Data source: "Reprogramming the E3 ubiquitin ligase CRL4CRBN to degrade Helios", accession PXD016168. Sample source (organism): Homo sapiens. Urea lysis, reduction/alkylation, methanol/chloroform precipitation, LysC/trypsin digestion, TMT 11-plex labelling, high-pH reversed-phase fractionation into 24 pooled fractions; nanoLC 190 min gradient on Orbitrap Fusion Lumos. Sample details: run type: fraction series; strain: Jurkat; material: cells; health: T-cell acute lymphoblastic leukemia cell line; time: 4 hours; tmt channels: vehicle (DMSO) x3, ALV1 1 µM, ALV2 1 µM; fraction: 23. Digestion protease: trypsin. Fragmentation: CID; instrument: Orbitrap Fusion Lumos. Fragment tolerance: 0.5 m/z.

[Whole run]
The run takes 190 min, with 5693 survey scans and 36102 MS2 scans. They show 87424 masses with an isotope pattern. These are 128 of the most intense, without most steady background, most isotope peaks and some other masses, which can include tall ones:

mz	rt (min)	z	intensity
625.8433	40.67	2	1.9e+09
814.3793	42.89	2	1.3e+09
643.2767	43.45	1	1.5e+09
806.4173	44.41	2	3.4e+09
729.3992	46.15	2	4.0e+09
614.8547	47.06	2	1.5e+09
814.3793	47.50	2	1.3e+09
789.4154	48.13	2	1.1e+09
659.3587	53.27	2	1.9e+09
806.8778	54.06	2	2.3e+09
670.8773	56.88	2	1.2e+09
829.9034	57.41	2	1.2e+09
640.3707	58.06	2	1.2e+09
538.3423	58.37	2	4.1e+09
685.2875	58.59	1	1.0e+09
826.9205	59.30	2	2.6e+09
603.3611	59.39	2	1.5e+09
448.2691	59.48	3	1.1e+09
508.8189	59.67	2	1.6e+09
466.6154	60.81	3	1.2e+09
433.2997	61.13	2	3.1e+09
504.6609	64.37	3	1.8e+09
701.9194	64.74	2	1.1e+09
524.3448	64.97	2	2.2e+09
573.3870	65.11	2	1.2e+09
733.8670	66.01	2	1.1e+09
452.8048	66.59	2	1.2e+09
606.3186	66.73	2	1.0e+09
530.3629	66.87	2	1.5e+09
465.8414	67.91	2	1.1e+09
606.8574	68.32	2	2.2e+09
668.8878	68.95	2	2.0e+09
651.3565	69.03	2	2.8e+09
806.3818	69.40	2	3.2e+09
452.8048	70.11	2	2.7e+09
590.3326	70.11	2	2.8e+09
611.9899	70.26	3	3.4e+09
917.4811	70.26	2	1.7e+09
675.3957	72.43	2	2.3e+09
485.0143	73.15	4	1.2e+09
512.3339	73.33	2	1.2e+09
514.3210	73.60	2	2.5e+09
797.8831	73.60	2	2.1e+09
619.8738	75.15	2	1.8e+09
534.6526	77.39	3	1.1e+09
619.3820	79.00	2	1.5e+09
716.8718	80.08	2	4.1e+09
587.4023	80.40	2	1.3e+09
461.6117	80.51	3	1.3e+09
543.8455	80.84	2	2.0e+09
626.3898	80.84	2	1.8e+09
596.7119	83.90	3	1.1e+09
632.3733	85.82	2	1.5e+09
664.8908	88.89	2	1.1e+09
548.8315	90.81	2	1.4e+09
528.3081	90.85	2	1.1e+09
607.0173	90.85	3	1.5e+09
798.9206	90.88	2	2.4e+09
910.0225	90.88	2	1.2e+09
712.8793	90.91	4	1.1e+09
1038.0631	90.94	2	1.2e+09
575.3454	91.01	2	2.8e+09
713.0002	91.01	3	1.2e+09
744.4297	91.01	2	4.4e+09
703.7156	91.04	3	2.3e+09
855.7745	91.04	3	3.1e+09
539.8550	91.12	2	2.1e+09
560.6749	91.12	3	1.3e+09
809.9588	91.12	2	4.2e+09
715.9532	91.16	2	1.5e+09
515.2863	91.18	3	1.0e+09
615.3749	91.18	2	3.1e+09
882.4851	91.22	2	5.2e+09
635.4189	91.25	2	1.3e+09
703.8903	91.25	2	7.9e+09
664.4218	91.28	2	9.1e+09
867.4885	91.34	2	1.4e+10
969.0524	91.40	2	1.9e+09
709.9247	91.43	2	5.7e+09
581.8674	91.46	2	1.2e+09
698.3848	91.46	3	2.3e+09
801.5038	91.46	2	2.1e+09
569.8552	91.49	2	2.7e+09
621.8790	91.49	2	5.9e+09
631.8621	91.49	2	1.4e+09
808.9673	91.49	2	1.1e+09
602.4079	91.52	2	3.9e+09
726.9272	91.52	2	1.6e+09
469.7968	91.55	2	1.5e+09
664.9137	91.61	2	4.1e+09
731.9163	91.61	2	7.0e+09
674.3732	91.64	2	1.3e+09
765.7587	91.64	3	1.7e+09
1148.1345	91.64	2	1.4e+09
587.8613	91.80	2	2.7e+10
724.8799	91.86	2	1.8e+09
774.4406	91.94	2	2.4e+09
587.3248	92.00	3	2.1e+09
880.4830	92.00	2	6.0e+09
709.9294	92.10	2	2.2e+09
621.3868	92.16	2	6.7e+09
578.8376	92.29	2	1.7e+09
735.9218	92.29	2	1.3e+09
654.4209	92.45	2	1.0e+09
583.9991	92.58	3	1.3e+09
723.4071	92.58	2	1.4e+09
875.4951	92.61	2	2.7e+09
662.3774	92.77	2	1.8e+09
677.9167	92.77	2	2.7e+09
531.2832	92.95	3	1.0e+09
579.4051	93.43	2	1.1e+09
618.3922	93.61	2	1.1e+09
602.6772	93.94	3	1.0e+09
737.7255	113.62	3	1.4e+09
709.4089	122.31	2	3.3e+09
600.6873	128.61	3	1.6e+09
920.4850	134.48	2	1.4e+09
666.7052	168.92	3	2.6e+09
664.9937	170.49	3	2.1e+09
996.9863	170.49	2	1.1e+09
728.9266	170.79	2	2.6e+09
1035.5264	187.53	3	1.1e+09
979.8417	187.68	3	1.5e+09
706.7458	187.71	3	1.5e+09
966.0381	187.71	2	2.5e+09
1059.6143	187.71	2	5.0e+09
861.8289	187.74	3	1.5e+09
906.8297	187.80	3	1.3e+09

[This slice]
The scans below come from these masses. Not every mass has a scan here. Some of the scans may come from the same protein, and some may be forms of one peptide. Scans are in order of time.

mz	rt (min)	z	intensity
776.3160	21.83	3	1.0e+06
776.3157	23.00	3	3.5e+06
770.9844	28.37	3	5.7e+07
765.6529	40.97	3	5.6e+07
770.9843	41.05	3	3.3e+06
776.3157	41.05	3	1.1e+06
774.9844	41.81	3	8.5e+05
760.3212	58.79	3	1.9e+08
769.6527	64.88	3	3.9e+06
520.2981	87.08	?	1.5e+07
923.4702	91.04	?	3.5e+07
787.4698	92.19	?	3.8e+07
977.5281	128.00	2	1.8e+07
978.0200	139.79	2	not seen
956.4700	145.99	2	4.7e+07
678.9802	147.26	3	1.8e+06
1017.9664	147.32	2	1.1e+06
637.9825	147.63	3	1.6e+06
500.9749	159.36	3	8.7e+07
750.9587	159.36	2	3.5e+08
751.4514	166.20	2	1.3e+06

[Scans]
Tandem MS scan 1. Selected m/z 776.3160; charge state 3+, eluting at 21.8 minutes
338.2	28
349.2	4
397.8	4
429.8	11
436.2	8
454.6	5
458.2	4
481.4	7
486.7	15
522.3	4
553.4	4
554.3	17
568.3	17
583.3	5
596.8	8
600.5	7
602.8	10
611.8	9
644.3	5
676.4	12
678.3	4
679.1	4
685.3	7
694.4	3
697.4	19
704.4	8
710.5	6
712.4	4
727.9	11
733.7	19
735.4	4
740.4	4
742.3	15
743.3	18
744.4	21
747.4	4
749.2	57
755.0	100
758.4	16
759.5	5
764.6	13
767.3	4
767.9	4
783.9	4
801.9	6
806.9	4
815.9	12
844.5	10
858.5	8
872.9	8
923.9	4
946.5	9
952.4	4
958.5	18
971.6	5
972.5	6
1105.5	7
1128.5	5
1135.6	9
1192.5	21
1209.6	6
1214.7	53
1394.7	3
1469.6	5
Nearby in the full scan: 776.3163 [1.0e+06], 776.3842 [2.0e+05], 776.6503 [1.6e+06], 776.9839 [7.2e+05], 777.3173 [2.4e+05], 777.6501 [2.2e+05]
Peak assignments: y(3) +SSR (349.2), y(4) +S (436.2), y(9) (1105.5), y(9)++ (553.4), y(10) +S (1192.5), y(10)++ (596.8), y(11)++ +Y (678.3), y(13) +GG (1469.6), y(13)++ (735.4), y(16)++ +M[Oxidation]DD (923.9), b(3) +[TMT6plex]-GGH (481.4), b(5) +M[Oxidation]D (743.3), b(6) +D (858.5), b(6)++ (429.8), b(8) +GG (972.5), b(8)++ (486.7), b(9) +Y (1135.6), b(9)++ (568.3), b(10)++ +S (611.8), b(15)++ (946.5), b(10)-H2O++ (602.8)
Proposed peptide: [TMT6plex]-GGHM[Oxidation]DDGGYSM[Dioxidation]NFNMSSSR
P(correct): 0.50
Other candidates: [TMT6plex]-GGHM[Oxidation]DDGGYSMNFNM[Dioxidation]SSSR (0.35); other (0.15)

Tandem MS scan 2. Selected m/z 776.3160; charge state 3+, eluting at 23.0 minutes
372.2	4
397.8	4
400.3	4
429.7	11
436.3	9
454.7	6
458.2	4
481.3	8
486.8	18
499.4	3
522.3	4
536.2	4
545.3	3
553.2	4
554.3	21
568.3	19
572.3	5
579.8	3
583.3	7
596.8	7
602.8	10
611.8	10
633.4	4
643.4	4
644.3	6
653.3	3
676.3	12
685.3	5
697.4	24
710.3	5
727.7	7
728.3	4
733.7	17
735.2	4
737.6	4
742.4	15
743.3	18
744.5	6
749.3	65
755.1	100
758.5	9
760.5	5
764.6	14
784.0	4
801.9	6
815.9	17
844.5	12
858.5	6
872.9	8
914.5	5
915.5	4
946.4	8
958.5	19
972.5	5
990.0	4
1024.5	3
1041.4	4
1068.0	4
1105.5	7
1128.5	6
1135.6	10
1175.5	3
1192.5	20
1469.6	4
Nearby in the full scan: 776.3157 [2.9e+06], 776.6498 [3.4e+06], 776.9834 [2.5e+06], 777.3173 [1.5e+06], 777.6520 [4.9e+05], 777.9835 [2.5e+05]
Peak assignments: y(4) (436.3), y(9) (1105.5), y(9)++ (553.2), y(10) +S (1192.5), y(10)++ (596.8), y(13) +GGY (1469.6), b(3) +[TMT6plex]-GGH (481.3), b(5) +M[Oxidation]D (743.3), b(5)++ (372.2), b(6) +D (858.5), b(6)++ (429.7), b(7)++ +G (458.2), b(8) +G (972.5), b(8)++ (486.8), b(9) +Y (1135.6), b(9)++ (568.3), b(10)++ +S (611.8), b(15)++ (946.4), b(16)++ +S (990.0), y(10)-NH3 (1175.5), b(10)-H2O++ (602.8), b(17)-H2O++ (1024.5), b(18)-H2O++ (1068.0), b(5) isotope (744.5)
Proposed peptide: [TMT6plex]-GGHM[Oxidation]DDGGYSM[Dioxidation]NFNMSSSR
P(correct): 0.45
Other candidates: [TMT6plex]-GGHM[Oxidation]DDGGYSMNFNM[Dioxidation]SSSR (0.40); other (0.15)

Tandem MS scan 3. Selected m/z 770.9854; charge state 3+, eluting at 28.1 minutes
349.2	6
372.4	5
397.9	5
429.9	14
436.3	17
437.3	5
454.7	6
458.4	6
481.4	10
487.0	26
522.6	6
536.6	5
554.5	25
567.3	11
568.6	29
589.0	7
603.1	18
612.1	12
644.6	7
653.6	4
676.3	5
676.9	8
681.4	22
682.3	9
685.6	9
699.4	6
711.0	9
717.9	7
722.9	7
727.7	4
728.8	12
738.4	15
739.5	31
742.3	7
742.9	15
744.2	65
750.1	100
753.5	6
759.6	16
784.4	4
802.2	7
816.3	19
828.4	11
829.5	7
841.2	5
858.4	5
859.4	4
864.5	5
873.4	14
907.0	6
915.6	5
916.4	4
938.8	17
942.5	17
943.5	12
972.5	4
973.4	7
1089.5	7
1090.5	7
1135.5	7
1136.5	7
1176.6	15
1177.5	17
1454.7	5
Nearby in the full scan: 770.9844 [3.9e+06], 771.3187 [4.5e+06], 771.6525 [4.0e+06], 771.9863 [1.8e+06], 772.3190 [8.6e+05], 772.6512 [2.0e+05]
Peak assignments: y(3) +SSR (349.2), y(4) +S (436.3), y(5) +M (567.3), y(6) +N (681.4), y(7) +F (828.4), y(8) +N (942.5), y(9) +M[Oxidation] (1089.5), y(10) +S (1176.6), y(10)++ (589.0), b(3) +[TMT6plex]-GGH (481.4), b(5)++ +M[Oxidation]D (372.4), b(6) +D (858.4), b(6)++ (429.9), b(7) +G (915.6), b(7)++ (458.4), b(8) +G (972.5), b(8)++ (487.0), b(9) +Y (1135.5), b(9)++ (568.6), b(10)++ +S (612.1), b(11)++ +M[Oxidation] (685.6), b(13)++ +NF (816.3), b(15)++ +NM (938.8), y(16)-H2O++ (907.0), b(10)-H2O++ (603.1), y(4) isotope (437.3), y(6) isotope (682.3), y(7) isotope (829.5), y(8) isotope (943.5)
Proposed peptide: [TMT6plex]-GGHM[Oxidation]DDGGYSM[Oxidation]NFNMSSSR
P(correct): 0.99

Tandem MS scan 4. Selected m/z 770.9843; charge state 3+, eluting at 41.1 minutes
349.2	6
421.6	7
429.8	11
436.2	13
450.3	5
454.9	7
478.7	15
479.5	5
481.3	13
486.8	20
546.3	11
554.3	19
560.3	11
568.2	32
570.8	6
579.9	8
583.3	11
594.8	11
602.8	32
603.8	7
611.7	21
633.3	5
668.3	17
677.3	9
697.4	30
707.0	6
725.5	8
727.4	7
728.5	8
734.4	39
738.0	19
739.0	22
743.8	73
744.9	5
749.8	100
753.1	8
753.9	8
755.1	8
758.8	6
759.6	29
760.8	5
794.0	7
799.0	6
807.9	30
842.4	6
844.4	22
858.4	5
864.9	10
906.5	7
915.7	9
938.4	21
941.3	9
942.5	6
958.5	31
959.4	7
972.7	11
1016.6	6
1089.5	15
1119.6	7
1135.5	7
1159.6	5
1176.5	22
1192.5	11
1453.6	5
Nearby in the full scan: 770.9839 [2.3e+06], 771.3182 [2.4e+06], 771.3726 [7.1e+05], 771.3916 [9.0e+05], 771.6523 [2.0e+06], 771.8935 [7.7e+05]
The same precursor as scan 3, but 13 min later. A modification may sit on another residue here, which would move the fragments between the two sites. The peaks in common include scan 3's b(9), b(9)++, b(10)++, b(15)++, y(3), y(4), y(9) and y(10).
Peak assignments: y(3) +SSR (349.2), y(4) +S (436.2), y(5) +M[Oxidation] (583.3), y(6) +N (697.4), y(7) +F (844.4), y(8) +N (958.5), y(9) +M (1089.5), y(10) +S (1176.5), y(13) +GGY (1453.6), y(13)++ (727.4), y(15)++ +DD (842.4), y(16)++ +M[Oxidation] (915.7), b(3) +[TMT6plex]-GGH (481.3), b(6) +M[Oxidation]DD (858.4), b(6)++ (429.8), b(8)++ +GG (486.8), b(9) +Y (1135.5), b(9)++ (568.2), b(10)++ +S (611.7), b(11)++ +M (677.3), b(12)++ +N (734.4), b(13)++ +F (807.9), b(14)++ +N (864.9), b(15)++ +M[Oxidation] (938.4), y(10)-NH3 (1159.6), y(10)-H2O++ (579.9), b(10)-H2O++ (602.8), b(11)-H2O++ (668.3), b(12)-H2O++ (725.5), b(13)-H2O++ (799.0), b(17)-H2O++ (1016.6), y(8) isotope (959.4)
Proposed peptide: [TMT6plex]-GGHM[Oxidation]DDGGYSMNFNM[Oxidation]SSSR
P(correct): 0.98

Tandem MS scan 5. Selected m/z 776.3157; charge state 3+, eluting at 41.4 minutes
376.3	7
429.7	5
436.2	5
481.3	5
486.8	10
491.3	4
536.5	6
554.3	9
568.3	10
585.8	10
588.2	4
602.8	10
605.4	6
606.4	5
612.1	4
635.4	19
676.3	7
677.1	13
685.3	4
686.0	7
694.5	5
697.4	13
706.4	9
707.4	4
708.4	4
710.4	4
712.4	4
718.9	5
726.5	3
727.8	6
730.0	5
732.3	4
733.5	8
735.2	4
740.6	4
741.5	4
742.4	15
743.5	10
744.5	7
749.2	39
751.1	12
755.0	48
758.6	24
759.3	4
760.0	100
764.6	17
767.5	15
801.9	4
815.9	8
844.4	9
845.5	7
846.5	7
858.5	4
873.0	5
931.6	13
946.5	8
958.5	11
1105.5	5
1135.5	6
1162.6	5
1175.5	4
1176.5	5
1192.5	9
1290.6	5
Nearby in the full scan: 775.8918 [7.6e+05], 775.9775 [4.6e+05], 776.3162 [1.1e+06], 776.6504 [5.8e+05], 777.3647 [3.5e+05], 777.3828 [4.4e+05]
Against scan 3, this peptide measures about 15.99 Da heavier. The peaks in common include scan 3's b(3), b(6), b(6)++, b(8)++, b(9), b(9)++ and y(4). Shifted by that mass, divided by the ion's charge: that scan's b(15)++ to 946.5, y(9) to 1105.5, y(10) to 1192.5.
Peak assignments: y(4) (436.2), y(9) (1105.5), y(10) +S (1192.5), y(13)++ +GGY (735.2), b(3) +[TMT6plex]-GGH (481.3), b(6) +M[Oxidation]DD (858.5), b(6)++ (429.7), b(8)++ +GG (486.8), b(9) +Y (1135.5), b(9)++ (568.3), b(11)++ +SM (677.1), b(15)++ (946.5), b(10)-H2O++ (602.8)
Proposed peptide: [TMT6plex]-GGHM[Oxidation]DDGGYSMNFNM[Dioxidation]SSSR
P(correct): 0.70
Other candidates: [TMT6plex]-GGHM[Oxidation]DDGGYSM[Dioxidation]NFNMSSSR (0.15); other (0.15)

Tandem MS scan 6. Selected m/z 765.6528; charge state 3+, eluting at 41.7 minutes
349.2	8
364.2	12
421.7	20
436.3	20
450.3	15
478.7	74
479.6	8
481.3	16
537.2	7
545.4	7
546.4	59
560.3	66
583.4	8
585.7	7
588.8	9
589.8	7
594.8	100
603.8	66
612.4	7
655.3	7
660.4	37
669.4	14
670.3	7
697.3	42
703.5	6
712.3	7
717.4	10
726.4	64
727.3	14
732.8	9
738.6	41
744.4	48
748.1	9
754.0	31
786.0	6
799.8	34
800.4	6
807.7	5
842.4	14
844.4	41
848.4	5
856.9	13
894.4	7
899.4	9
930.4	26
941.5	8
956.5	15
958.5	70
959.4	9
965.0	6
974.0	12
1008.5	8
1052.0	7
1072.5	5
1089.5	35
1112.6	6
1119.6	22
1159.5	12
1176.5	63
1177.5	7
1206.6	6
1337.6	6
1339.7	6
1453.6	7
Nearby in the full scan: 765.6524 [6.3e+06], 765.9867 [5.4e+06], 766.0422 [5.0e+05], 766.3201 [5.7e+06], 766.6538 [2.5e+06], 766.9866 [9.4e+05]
Compared with scan 4, this peptide measures about 15.99 Da lighter. Recurring here: that scan's y(4), y(5), y(6), y(7), y(8), y(9), y(10) and y(13). Shifted by that mass, divided by the ion's charge: that scan's b(6) to 842.4, b(6)++ to 421.7, b(8)++ to 478.7, b(9) to 1119.6, b(9)++ to 560.3.
Peak assignments: y(4) (436.3), y(5) +M[Oxidation] (583.4), y(6) +N (697.3), y(7) +F (844.4), y(8) +N (958.5), y(9) +M (1089.5), y(9)++ (545.4), y(10) +S (1176.5), y(10)++ (588.8), y(11) +Y (1339.7), y(13) +GG (1453.6), b(3) +[TMT6plex]-GGH (481.3), b(4) +M (612.4), b(5)++ +D (364.2), b(6) +D (842.4), b(6)++ (421.7), b(7) +G (899.4), b(7)++ (450.3), b(8) +G (956.5), b(8)++ (478.7), b(9) +Y (1119.6), b(9)++ (560.3), b(10) +S (1206.6), b(10)++ (603.8), b(11) +M (1337.6), b(11)++ (669.4), b(12)++ +N (726.4), b(13)++ +F (799.8), b(14)++ +N (856.9), b(15)++ +M[Oxidation] (930.4), b(16)++ +S (974.0), y(8)-NH3 (941.5), y(9)-NH3 (1072.5), y(10)-NH3 (1159.5), b(10)-H2O++ (594.8), b(11)-H2O++ (660.4), b(12)-H2O++ (717.4), b(16)-H2O++ (965.0), b(17)-H2O++ (1008.5), b(18)-H2O++ (1052.0), y(8) isotope (959.4), y(10) isotope (1177.5)
Proposed peptide: [TMT6plex]-GGHMDDGGYSMNFNM[Oxidation]SSSR
P(correct): 0.99

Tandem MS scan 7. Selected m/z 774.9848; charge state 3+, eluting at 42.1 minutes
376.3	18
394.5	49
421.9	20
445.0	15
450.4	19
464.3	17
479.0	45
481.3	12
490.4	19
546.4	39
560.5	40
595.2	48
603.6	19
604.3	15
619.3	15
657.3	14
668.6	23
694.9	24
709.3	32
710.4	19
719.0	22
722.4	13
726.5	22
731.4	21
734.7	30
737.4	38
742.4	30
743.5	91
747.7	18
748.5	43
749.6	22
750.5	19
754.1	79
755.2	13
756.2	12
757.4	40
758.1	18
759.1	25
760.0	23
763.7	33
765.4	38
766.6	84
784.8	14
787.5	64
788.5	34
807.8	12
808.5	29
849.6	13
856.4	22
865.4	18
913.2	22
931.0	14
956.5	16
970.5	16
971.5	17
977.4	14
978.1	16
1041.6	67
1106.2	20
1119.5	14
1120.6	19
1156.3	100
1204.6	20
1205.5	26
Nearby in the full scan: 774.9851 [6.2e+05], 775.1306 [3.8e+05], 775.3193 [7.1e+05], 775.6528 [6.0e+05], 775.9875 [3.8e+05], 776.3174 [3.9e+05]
Peak assignments: y(4) (464.3), y(5) +M (595.2), y(6) +N (709.3), y(8) +NF (970.5), y(10) +SM[Oxidation] (1204.6), b(3) +[TMT6plex]-GGH (481.3), b(6)++ +MDD (421.9), b(7)++ +G (450.4), b(8) +G (956.5), b(8)++ (479.0), b(9) +Y (1119.5), b(9)++ (560.5), b(12)++ +SM[Oxidation]N (734.7), b(13)++ +F (807.8), b(14)++ +N (865.4), y(7) or y(15)++ (856.4), y(6) isotope (710.4)
Proposed peptide: [TMT6plex]-GGHMDDGGYSM[Oxidation]NFNMS[Formyl]SSR
P(correct): 0.30
Other candidates: [TMT6plex]-GGHMDDGGYSM[Oxidation]NFNMSSS[Formyl]R (0.30); [TMT6plex]-GGHMDDGGYSM[Oxidation]NFNMSS[Formyl]SR (0.30)

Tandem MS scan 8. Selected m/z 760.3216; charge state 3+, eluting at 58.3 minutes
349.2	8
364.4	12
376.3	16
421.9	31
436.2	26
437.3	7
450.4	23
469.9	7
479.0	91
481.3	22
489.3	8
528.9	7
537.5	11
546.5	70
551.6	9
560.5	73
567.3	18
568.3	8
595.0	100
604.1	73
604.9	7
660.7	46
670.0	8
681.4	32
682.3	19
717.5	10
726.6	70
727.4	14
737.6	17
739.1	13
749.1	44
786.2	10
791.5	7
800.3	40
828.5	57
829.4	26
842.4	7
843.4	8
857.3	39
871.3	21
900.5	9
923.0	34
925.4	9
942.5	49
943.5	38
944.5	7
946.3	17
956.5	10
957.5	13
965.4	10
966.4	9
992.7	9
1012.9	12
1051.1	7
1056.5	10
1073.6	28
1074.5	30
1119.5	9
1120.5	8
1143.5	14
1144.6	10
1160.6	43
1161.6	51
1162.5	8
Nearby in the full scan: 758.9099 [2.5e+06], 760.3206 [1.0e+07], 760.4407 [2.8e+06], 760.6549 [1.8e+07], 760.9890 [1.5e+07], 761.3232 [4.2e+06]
Compared with scan 6, the neutral mass is about 15.99 Da lighter. The peaks in common include scan 6's b(8), b(8)++, b(9), b(9)++, b(10)++, b(12)++, b(14)++ and y(4). Moved by the same mass: scan 6's y(5) to 567.3, y(6) to 681.4, y(7) to 828.5, y(8) to 942.5, y(9) to 1073.6.
Peak assignments: y(3) +SSR (349.2), y(4) +S (436.2), y(5) +M (567.3), y(6) +N (681.4), y(7) +F (828.5), y(8) +N (942.5), y(9) +M (1073.6), y(9)++ (537.5), y(10) +S (1160.6), b(3) +[TMT6plex]-GGH (481.3), b(5)++ +MD (364.4), b(6) +D (842.4), b(6)++ (421.9), b(7)++ +G (450.4), b(8) +G (956.5), b(8)++ (479.0), b(9) +Y (1119.5), b(9)++ (560.5), b(10)++ +S (604.1), b(12)++ +MN (726.6), b(14)++ +FN (857.3), y(8)-NH3 (925.4), y(10)-NH3 (1143.5), b(10)-H2O++ (595.0), b(12)-H2O++ (717.5), y(4) isotope (437.3), y(5) isotope (568.3), y(7) isotope (829.4), b(9) isotope (1120.5), y(10)-NH3 isotope (1144.6)
Proposed peptide: [TMT6plex]-GGHMDDGGYSMNFNMSSSR
P(correct): 0.99

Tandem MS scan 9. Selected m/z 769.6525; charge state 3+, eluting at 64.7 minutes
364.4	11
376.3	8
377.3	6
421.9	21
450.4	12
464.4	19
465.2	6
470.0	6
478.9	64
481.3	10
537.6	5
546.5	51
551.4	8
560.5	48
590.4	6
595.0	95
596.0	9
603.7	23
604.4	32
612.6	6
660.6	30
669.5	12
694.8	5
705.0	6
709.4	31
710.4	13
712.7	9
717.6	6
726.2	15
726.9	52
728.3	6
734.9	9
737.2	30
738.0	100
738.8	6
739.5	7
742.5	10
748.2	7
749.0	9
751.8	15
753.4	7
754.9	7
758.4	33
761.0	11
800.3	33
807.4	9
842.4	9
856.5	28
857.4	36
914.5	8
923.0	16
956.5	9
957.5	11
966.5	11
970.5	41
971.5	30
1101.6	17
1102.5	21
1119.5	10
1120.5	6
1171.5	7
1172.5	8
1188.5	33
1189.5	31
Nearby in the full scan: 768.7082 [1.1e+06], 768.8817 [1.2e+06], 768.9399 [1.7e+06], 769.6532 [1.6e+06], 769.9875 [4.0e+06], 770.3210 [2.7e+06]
Peak assignments: y(4) (464.4), y(6) +NM (709.4), y(7) +F (856.5), y(8) +N (970.5), y(10) +SM (1188.5), y(12)++ +GY (705.0), b(3) +[TMT6plex]-GGH (481.3), b(5)++ +MD (364.4), b(6) +D (842.4), b(6)++ (421.9), b(7)++ +G (450.4), b(8) +G (956.5), b(8)++ (478.9), b(9) +Y (1119.5), b(9)++ (560.5), b(10)++ +S (603.7), b(11)++ +M (669.5), b(12)++ +N (726.2), b(13)++ +F (800.3), y(10)-NH3 (1171.5), b(12)-H2O++ (717.6), y(9)++ or b(9)-H2O++ (551.4), y(9) or b(9)-H2O (1101.6), y(4) isotope (465.2), y(6) isotope (710.4), y(8) isotope (971.5), b(9) isotope (1120.5), y(10) isotope (1189.5)
Proposed peptide: [TMT6plex]-GGHMDDGGYSMNFNMSS[Formyl]SR
P(correct): 0.35
Other candidates: [TMT6plex]-GGHMDDGGYSMNFNMSSS[Formyl]R (0.35); [TMT6plex]-GGHMDDGGYSMNFNMS[Formyl]SSR (0.15)

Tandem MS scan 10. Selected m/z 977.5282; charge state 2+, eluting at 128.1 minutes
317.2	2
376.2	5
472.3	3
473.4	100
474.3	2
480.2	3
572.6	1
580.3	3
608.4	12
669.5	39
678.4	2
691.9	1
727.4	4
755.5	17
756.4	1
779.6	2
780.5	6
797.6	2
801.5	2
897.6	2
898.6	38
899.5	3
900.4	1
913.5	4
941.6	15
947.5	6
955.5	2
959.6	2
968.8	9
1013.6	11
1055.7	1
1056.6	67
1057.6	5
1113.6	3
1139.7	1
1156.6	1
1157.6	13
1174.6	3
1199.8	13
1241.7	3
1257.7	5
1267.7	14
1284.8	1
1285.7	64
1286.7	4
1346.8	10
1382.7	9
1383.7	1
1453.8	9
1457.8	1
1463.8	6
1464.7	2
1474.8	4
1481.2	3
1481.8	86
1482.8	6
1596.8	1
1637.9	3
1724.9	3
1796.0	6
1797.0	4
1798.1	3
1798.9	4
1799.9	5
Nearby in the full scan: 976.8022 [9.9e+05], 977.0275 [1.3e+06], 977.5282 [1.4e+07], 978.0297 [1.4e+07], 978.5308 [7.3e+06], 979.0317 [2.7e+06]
Peak assignments: y(1) +K[TMT6plex] (376.2), y(2) +P (473.4), y(4) +PV (669.5), y(5) +Q (797.6), y(6) +T (898.6), y(7) +D (1013.6), y(8) +W (1199.8), y(9) +F (1346.8), y(10) +Q (1474.8), y(11) +Y (1637.9), b(1) +[TMT6plex]-S (317.2), b(2) +Y (480.2), b(3) +Q (608.4), b(4) +F (755.5), b(5) +W (941.6), b(6) +D (1056.6), b(7) +T (1157.6), b(8) +Q (1285.7), b(9) +P (1382.7), b(10) +V (1481.8), y(5)-H2O (779.6), y(5)-NH3 (780.5), y(10)-NH3 (1457.8), b(7)-H2O (1139.7), b(8)-H2O (1267.7), b(10)-H2O (1463.8), a(3) (580.3), a(4) (727.4), a(5) (913.5), a(8) (1257.7), a(10) (1453.8), precursor-H2O++ (968.8), y(2) isotope (474.3), b(4) isotope (756.4), y(6) isotope (899.5), b(6) isotope (1057.6), b(8) isotope (1286.7), b(9) isotope (1383.7), b(10) isotope (1482.8)
Proposed peptide: [TMT6plex]-SYQFWDTQPVPK[TMT6plex]
P(correct): 0.99

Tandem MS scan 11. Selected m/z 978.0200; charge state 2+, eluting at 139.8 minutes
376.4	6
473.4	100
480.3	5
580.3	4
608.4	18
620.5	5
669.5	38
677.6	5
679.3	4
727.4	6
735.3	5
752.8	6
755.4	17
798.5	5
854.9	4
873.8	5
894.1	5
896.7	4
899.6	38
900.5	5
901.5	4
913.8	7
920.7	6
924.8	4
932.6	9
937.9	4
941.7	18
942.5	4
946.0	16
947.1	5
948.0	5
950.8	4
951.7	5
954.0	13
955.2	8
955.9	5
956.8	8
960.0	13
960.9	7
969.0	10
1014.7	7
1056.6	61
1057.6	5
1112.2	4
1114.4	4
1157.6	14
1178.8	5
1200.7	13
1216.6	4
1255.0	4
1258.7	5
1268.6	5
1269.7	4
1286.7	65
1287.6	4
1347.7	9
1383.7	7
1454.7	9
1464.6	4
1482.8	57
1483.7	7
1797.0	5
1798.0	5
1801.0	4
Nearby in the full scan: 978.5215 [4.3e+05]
Against scan 10, the neutral mass is about 0.98 Da heavier. Recurring here: that scan's b(3), b(4), b(5), b(6), b(7), y(1), y(2) and y(4).
Peak assignments: y(1) +K[TMT6plex] (376.4), y(2) +P (473.4), y(4) +PV (669.5), y(5) +Q[Deamidated] (798.5), y(6) +T (899.6), y(7) +D (1014.7), y(8) +W (1200.7), y(9) +F (1347.7), b(2) +[TMT6plex]-SY (480.3), b(3) +Q (608.4), b(4) +F (755.4), b(5) +W (941.7), b(6) +D (1056.6), b(7) +T (1157.6), b(8) +Q[Deamidated] (1286.7), b(9) +P (1383.7), b(10) +V (1482.8), b(8)-H2O (1268.6), a(3) (580.3), a(4) (727.4), a(8) (1258.7), a(10) (1454.7), precursor-H2O++ (969.0), y(6) isotope (900.5), b(6) isotope (1057.6), b(8) isotope (1287.6), b(10) isotope (1483.7)
Proposed peptide: [TMT6plex]-SYQFWDTQ[Deamidated]PVPK[TMT6plex]
P(correct): 0.99

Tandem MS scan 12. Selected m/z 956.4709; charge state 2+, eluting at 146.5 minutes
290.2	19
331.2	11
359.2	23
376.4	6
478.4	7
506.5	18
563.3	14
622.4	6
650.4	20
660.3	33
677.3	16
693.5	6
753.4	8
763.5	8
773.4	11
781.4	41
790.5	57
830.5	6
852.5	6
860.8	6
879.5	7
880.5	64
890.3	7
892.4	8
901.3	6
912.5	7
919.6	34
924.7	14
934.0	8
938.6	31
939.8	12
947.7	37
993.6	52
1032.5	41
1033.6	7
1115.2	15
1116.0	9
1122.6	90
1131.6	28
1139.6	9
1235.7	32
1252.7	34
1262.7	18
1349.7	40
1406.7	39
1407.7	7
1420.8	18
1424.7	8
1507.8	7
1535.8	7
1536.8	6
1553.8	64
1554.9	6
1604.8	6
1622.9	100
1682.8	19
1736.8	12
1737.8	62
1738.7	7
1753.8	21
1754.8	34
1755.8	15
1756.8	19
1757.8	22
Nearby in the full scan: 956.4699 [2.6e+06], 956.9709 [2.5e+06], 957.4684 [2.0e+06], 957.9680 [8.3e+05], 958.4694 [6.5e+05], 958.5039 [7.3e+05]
Peak assignments: y(2) +DR (290.2), y(6) (677.3), y(7) +L (790.5), y(8) +E (919.6), y(9) +L (1032.5), y(10) +V (1131.6), y(11) +M (1262.7), y(12) +S (1349.7), y(13) +G (1406.7), y(14) +F (1553.8), b(1) +[TMT6plex]-E (359.2), b(2) +F (506.5), b(4) +GS (650.4), b(5) +M (781.4), b(6) +V (880.5), b(7) +L (993.6), b(8) +E (1122.6), b(9) +L (1235.7), b(11) +NA (1420.8), b(12) +S (1507.8), b(13) +D (1622.9), b(14) +D (1737.8), y(6)-NH3 (660.3), y(7)-NH3 (773.4), y(14)-H2O (1535.8), b(5)-H2O (763.5), b(13)-H2O (1604.8), a(1) (331.2), a(2) (478.4), a(4) (622.4), a(5) (753.4), a(6) (852.5), y(5) or b(3) (563.3), precursor-H2O++ (947.7), y(9) isotope (1033.6), y(13) isotope (1407.7), y(14) isotope (1554.9), b(14) isotope (1738.7)
Proposed peptide: [TMT6plex]-EFGSMVLELNASDDR
P(correct): 0.99

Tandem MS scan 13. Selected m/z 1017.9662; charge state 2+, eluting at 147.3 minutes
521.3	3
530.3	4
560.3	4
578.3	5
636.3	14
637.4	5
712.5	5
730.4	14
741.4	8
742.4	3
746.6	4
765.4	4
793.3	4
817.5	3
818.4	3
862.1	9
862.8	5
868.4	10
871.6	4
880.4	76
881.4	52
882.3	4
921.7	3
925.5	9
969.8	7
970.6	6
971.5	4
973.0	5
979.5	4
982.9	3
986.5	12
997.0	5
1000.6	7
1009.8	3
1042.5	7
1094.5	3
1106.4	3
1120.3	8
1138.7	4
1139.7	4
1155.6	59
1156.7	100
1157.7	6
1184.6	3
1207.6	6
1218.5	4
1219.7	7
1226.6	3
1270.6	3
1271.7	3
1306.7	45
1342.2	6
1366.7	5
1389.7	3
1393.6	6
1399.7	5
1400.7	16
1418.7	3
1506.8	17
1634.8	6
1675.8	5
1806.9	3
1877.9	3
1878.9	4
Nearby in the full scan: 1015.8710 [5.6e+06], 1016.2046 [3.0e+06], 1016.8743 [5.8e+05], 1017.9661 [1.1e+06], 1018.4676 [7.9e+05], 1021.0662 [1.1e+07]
Peak assignments: y(6) (817.5), y(9) +PQL (1155.6), y(9)++ (578.3), y(10) +D (1270.6), y(11) +E (1399.7), b(2) +[TMT6plex]-MC[Carbamidomethyl] (521.3), b(3) +D (636.3), b(4) +E (765.4), b(5) +D (880.4), b(8) +PQL (1218.5), y(9)-NH3 (1138.7), b(5)-H2O (862.1), b(10)-H2O (1418.7), b(3) isotope (637.4), b(5) isotope (881.4)
Proposed peptide: [TMT6plex]-MC[Carbamidomethyl]DEDPQLFAYNFR
P(correct): 0.90

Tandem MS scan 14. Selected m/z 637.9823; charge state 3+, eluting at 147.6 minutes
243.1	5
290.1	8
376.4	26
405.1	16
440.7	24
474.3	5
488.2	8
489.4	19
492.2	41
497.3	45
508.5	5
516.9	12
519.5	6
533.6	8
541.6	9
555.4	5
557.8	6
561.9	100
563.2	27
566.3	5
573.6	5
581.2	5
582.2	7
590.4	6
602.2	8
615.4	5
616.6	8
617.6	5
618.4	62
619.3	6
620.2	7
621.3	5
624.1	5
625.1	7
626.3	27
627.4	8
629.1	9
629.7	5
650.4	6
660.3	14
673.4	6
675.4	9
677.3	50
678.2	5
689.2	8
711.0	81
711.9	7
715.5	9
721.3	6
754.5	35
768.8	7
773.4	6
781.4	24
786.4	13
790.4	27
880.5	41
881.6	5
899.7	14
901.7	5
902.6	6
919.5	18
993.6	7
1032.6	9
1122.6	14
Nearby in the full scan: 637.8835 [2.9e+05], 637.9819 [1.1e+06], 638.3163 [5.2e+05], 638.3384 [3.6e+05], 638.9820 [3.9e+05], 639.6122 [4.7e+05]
The same neutral mass as scan 12, at another charge. The peaks in common include scan 12's b(6), b(7), b(8), y(2), y(6), y(7), y(8) and y(9).
Peak assignments: y(2) +DR (290.1), y(3) +D (405.1), y(4) +S (492.2), y(5) +A (563.2), y(6) +N (677.3), y(7) +L (790.4), y(8) +E (919.5), y(9) +L (1032.6), y(9)++ (516.9), y(10)++ +V (566.3), b(4) (650.4), b(5) +M (781.4), b(6) +V (880.5), b(7) +L (993.6), b(7)++ (497.3), b(8) +E (1122.6), b(8)++ (561.9), b(9)++ +L (618.4), b(11)++ +NA (711.0), b(12)++ +S (754.5), y(4)-H2O (474.3), y(6)-NH3 (660.3), y(7)-NH3 (773.4), b(2)-H2O or b(7)-H2O++ (488.2), y(12)++ or b(10)++ (675.4), y(6) isotope (678.2), b(6) isotope (881.6)
Proposed peptide: [TMT6plex]-EFGSMVLELNASDDR
P(correct): 0.99

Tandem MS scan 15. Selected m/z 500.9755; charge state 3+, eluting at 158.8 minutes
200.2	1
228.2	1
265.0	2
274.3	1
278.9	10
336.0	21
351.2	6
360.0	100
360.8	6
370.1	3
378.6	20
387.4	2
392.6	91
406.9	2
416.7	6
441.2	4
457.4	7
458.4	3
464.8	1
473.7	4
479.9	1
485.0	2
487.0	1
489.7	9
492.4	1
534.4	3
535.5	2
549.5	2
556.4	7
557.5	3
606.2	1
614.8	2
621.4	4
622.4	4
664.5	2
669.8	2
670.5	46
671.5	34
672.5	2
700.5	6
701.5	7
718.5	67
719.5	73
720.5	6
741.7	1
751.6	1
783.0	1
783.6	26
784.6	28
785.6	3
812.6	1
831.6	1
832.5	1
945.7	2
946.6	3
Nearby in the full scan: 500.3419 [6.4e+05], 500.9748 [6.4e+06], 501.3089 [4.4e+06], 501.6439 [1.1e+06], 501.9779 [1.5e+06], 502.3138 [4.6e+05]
Peak assignments: y(4) (534.4), y(5) +S (621.4), y(6) +P (718.5), y(6)++ (360.0), y(7) +I (831.6), y(8) +N (945.7), b(2) +[TMT6plex]-QV (457.4), b(3) +V (556.4), b(3)++ (278.9), b(4) +N (670.5), b(4)++ (336.0), b(5) +I (783.6), b(5)++ (392.6), y(6)-H2O (700.5), y(6)-NH3 (701.5), b(2) isotope (458.4)
Proposed peptide: [TMT6plex]-QVVNIPSFIVR
P(correct): 0.99

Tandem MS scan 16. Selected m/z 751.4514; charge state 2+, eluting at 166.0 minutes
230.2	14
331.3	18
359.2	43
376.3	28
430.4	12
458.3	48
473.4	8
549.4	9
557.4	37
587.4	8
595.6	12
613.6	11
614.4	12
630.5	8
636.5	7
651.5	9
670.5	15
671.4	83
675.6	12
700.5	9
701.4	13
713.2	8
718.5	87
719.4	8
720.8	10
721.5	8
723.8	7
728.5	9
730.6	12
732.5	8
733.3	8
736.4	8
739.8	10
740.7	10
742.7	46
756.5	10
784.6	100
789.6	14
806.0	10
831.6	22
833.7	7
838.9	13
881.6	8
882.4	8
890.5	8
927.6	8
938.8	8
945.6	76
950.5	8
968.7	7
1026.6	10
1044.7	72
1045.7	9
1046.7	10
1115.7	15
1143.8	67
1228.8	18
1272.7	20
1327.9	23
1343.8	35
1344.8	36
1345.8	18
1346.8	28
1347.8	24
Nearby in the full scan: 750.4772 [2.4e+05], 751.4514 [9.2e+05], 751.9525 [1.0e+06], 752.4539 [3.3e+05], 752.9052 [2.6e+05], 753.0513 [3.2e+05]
Relative to scan 15, the neutral mass is about 0.98 Da heavier. Shared peaks include that scan's y(6), y(7) and y(8).
Peak assignments: y(6) (718.5), y(7) +I (831.6), y(8) +N (945.6), y(8)++ (473.4), y(9) +V (1044.7), y(10) +V (1143.8), b(1) +[TMT6plex]-Q[Deamidated] (359.2), b(2) +V (458.3), b(3) +V (557.4), b(4) +N (671.4), b(5) +I (784.6), b(6) +P (881.6), b(7) +S (968.7), b(8) +F (1115.7), b(9) +I (1228.8), b(10) +V (1327.9), y(6)-H2O (700.5), y(8)-H2O (927.6), a(1) (331.3), a(2) (430.4), a(5) (756.5), precursor-H2O++ (742.7), y(6) isotope (719.4), y(9) isotope (1045.7)
Proposed peptide: [TMT6plex]-Q[Deamidated]VVNIPSFIVR
P(correct): 0.99

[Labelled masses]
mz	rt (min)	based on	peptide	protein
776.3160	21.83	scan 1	[TMT6plex]-GGHM[Oxidation]DDGGYSM[Dioxidation]NFNMSSSR (site uncertain)	RBMX (or a close relative)
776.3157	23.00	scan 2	[TMT6plex]-GGHM[Oxidation]DDGGYSM[Dioxidation]NFNMSSSR (site uncertain)	RBMX (or a close relative)
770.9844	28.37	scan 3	[TMT6plex]-GGHM[Oxidation]DDGGYSM[Oxidation]NFNMSSSR	RBMX (or a close relative)
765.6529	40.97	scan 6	[TMT6plex]-GGHMDDGGYSMNFNM[Oxidation]SSSR	RBMX (or a close relative)
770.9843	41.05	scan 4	[TMT6plex]-GGHM[Oxidation]DDGGYSMNFNM[Oxidation]SSSR	RBMX (or a close relative)
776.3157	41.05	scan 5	[TMT6plex]-GGHM[Oxidation]DDGGYSMNFNM[Dioxidation]SSSR (site uncertain)	RBMX (or a close relative)
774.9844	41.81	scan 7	[TMT6plex]-GGHMDDGGYSM[Oxidation]NFNMS[Formyl]SSR (site uncertain)	RBMX (or a close relative)
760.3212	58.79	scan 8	[TMT6plex]-GGHMDDGGYSMNFNMSSSR	RBMX (or a close relative)
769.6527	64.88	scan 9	[TMT6plex]-GGHMDDGGYSMNFNMSS[Formyl]SR (site uncertain)	RBMX (or a close relative)
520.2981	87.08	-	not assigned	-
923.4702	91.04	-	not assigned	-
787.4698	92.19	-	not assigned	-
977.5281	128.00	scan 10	[TMT6plex]-SYQFWDTQPVPK[TMT6plex]	NMT1
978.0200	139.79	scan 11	[TMT6plex]-SYQFWDTQ[Deamidated]PVPK[TMT6plex]	NMT1
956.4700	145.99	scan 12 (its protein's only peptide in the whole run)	[TMT6plex]-EFGSMVLELNASDDR	RFC5 (rests on one peptide)
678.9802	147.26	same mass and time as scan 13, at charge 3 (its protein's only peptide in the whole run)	[TMT6plex]-MC[Carbamidomethyl]DEDPQLFAYNFR	TFB1M (rests on one peptide)
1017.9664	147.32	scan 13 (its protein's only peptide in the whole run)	[TMT6plex]-MC[Carbamidomethyl]DEDPQLFAYNFR	TFB1M (rests on one peptide)
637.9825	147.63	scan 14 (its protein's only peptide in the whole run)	[TMT6plex]-EFGSMVLELNASDDR	RFC5 (rests on one peptide)
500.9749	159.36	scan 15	[TMT6plex]-QVVNIPSFIVR	RPS9
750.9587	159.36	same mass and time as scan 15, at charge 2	[TMT6plex]-QVVNIPSFIVR	RPS9
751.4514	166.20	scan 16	[TMT6plex]-Q[Deamidated]VVNIPSFIVR	RPS9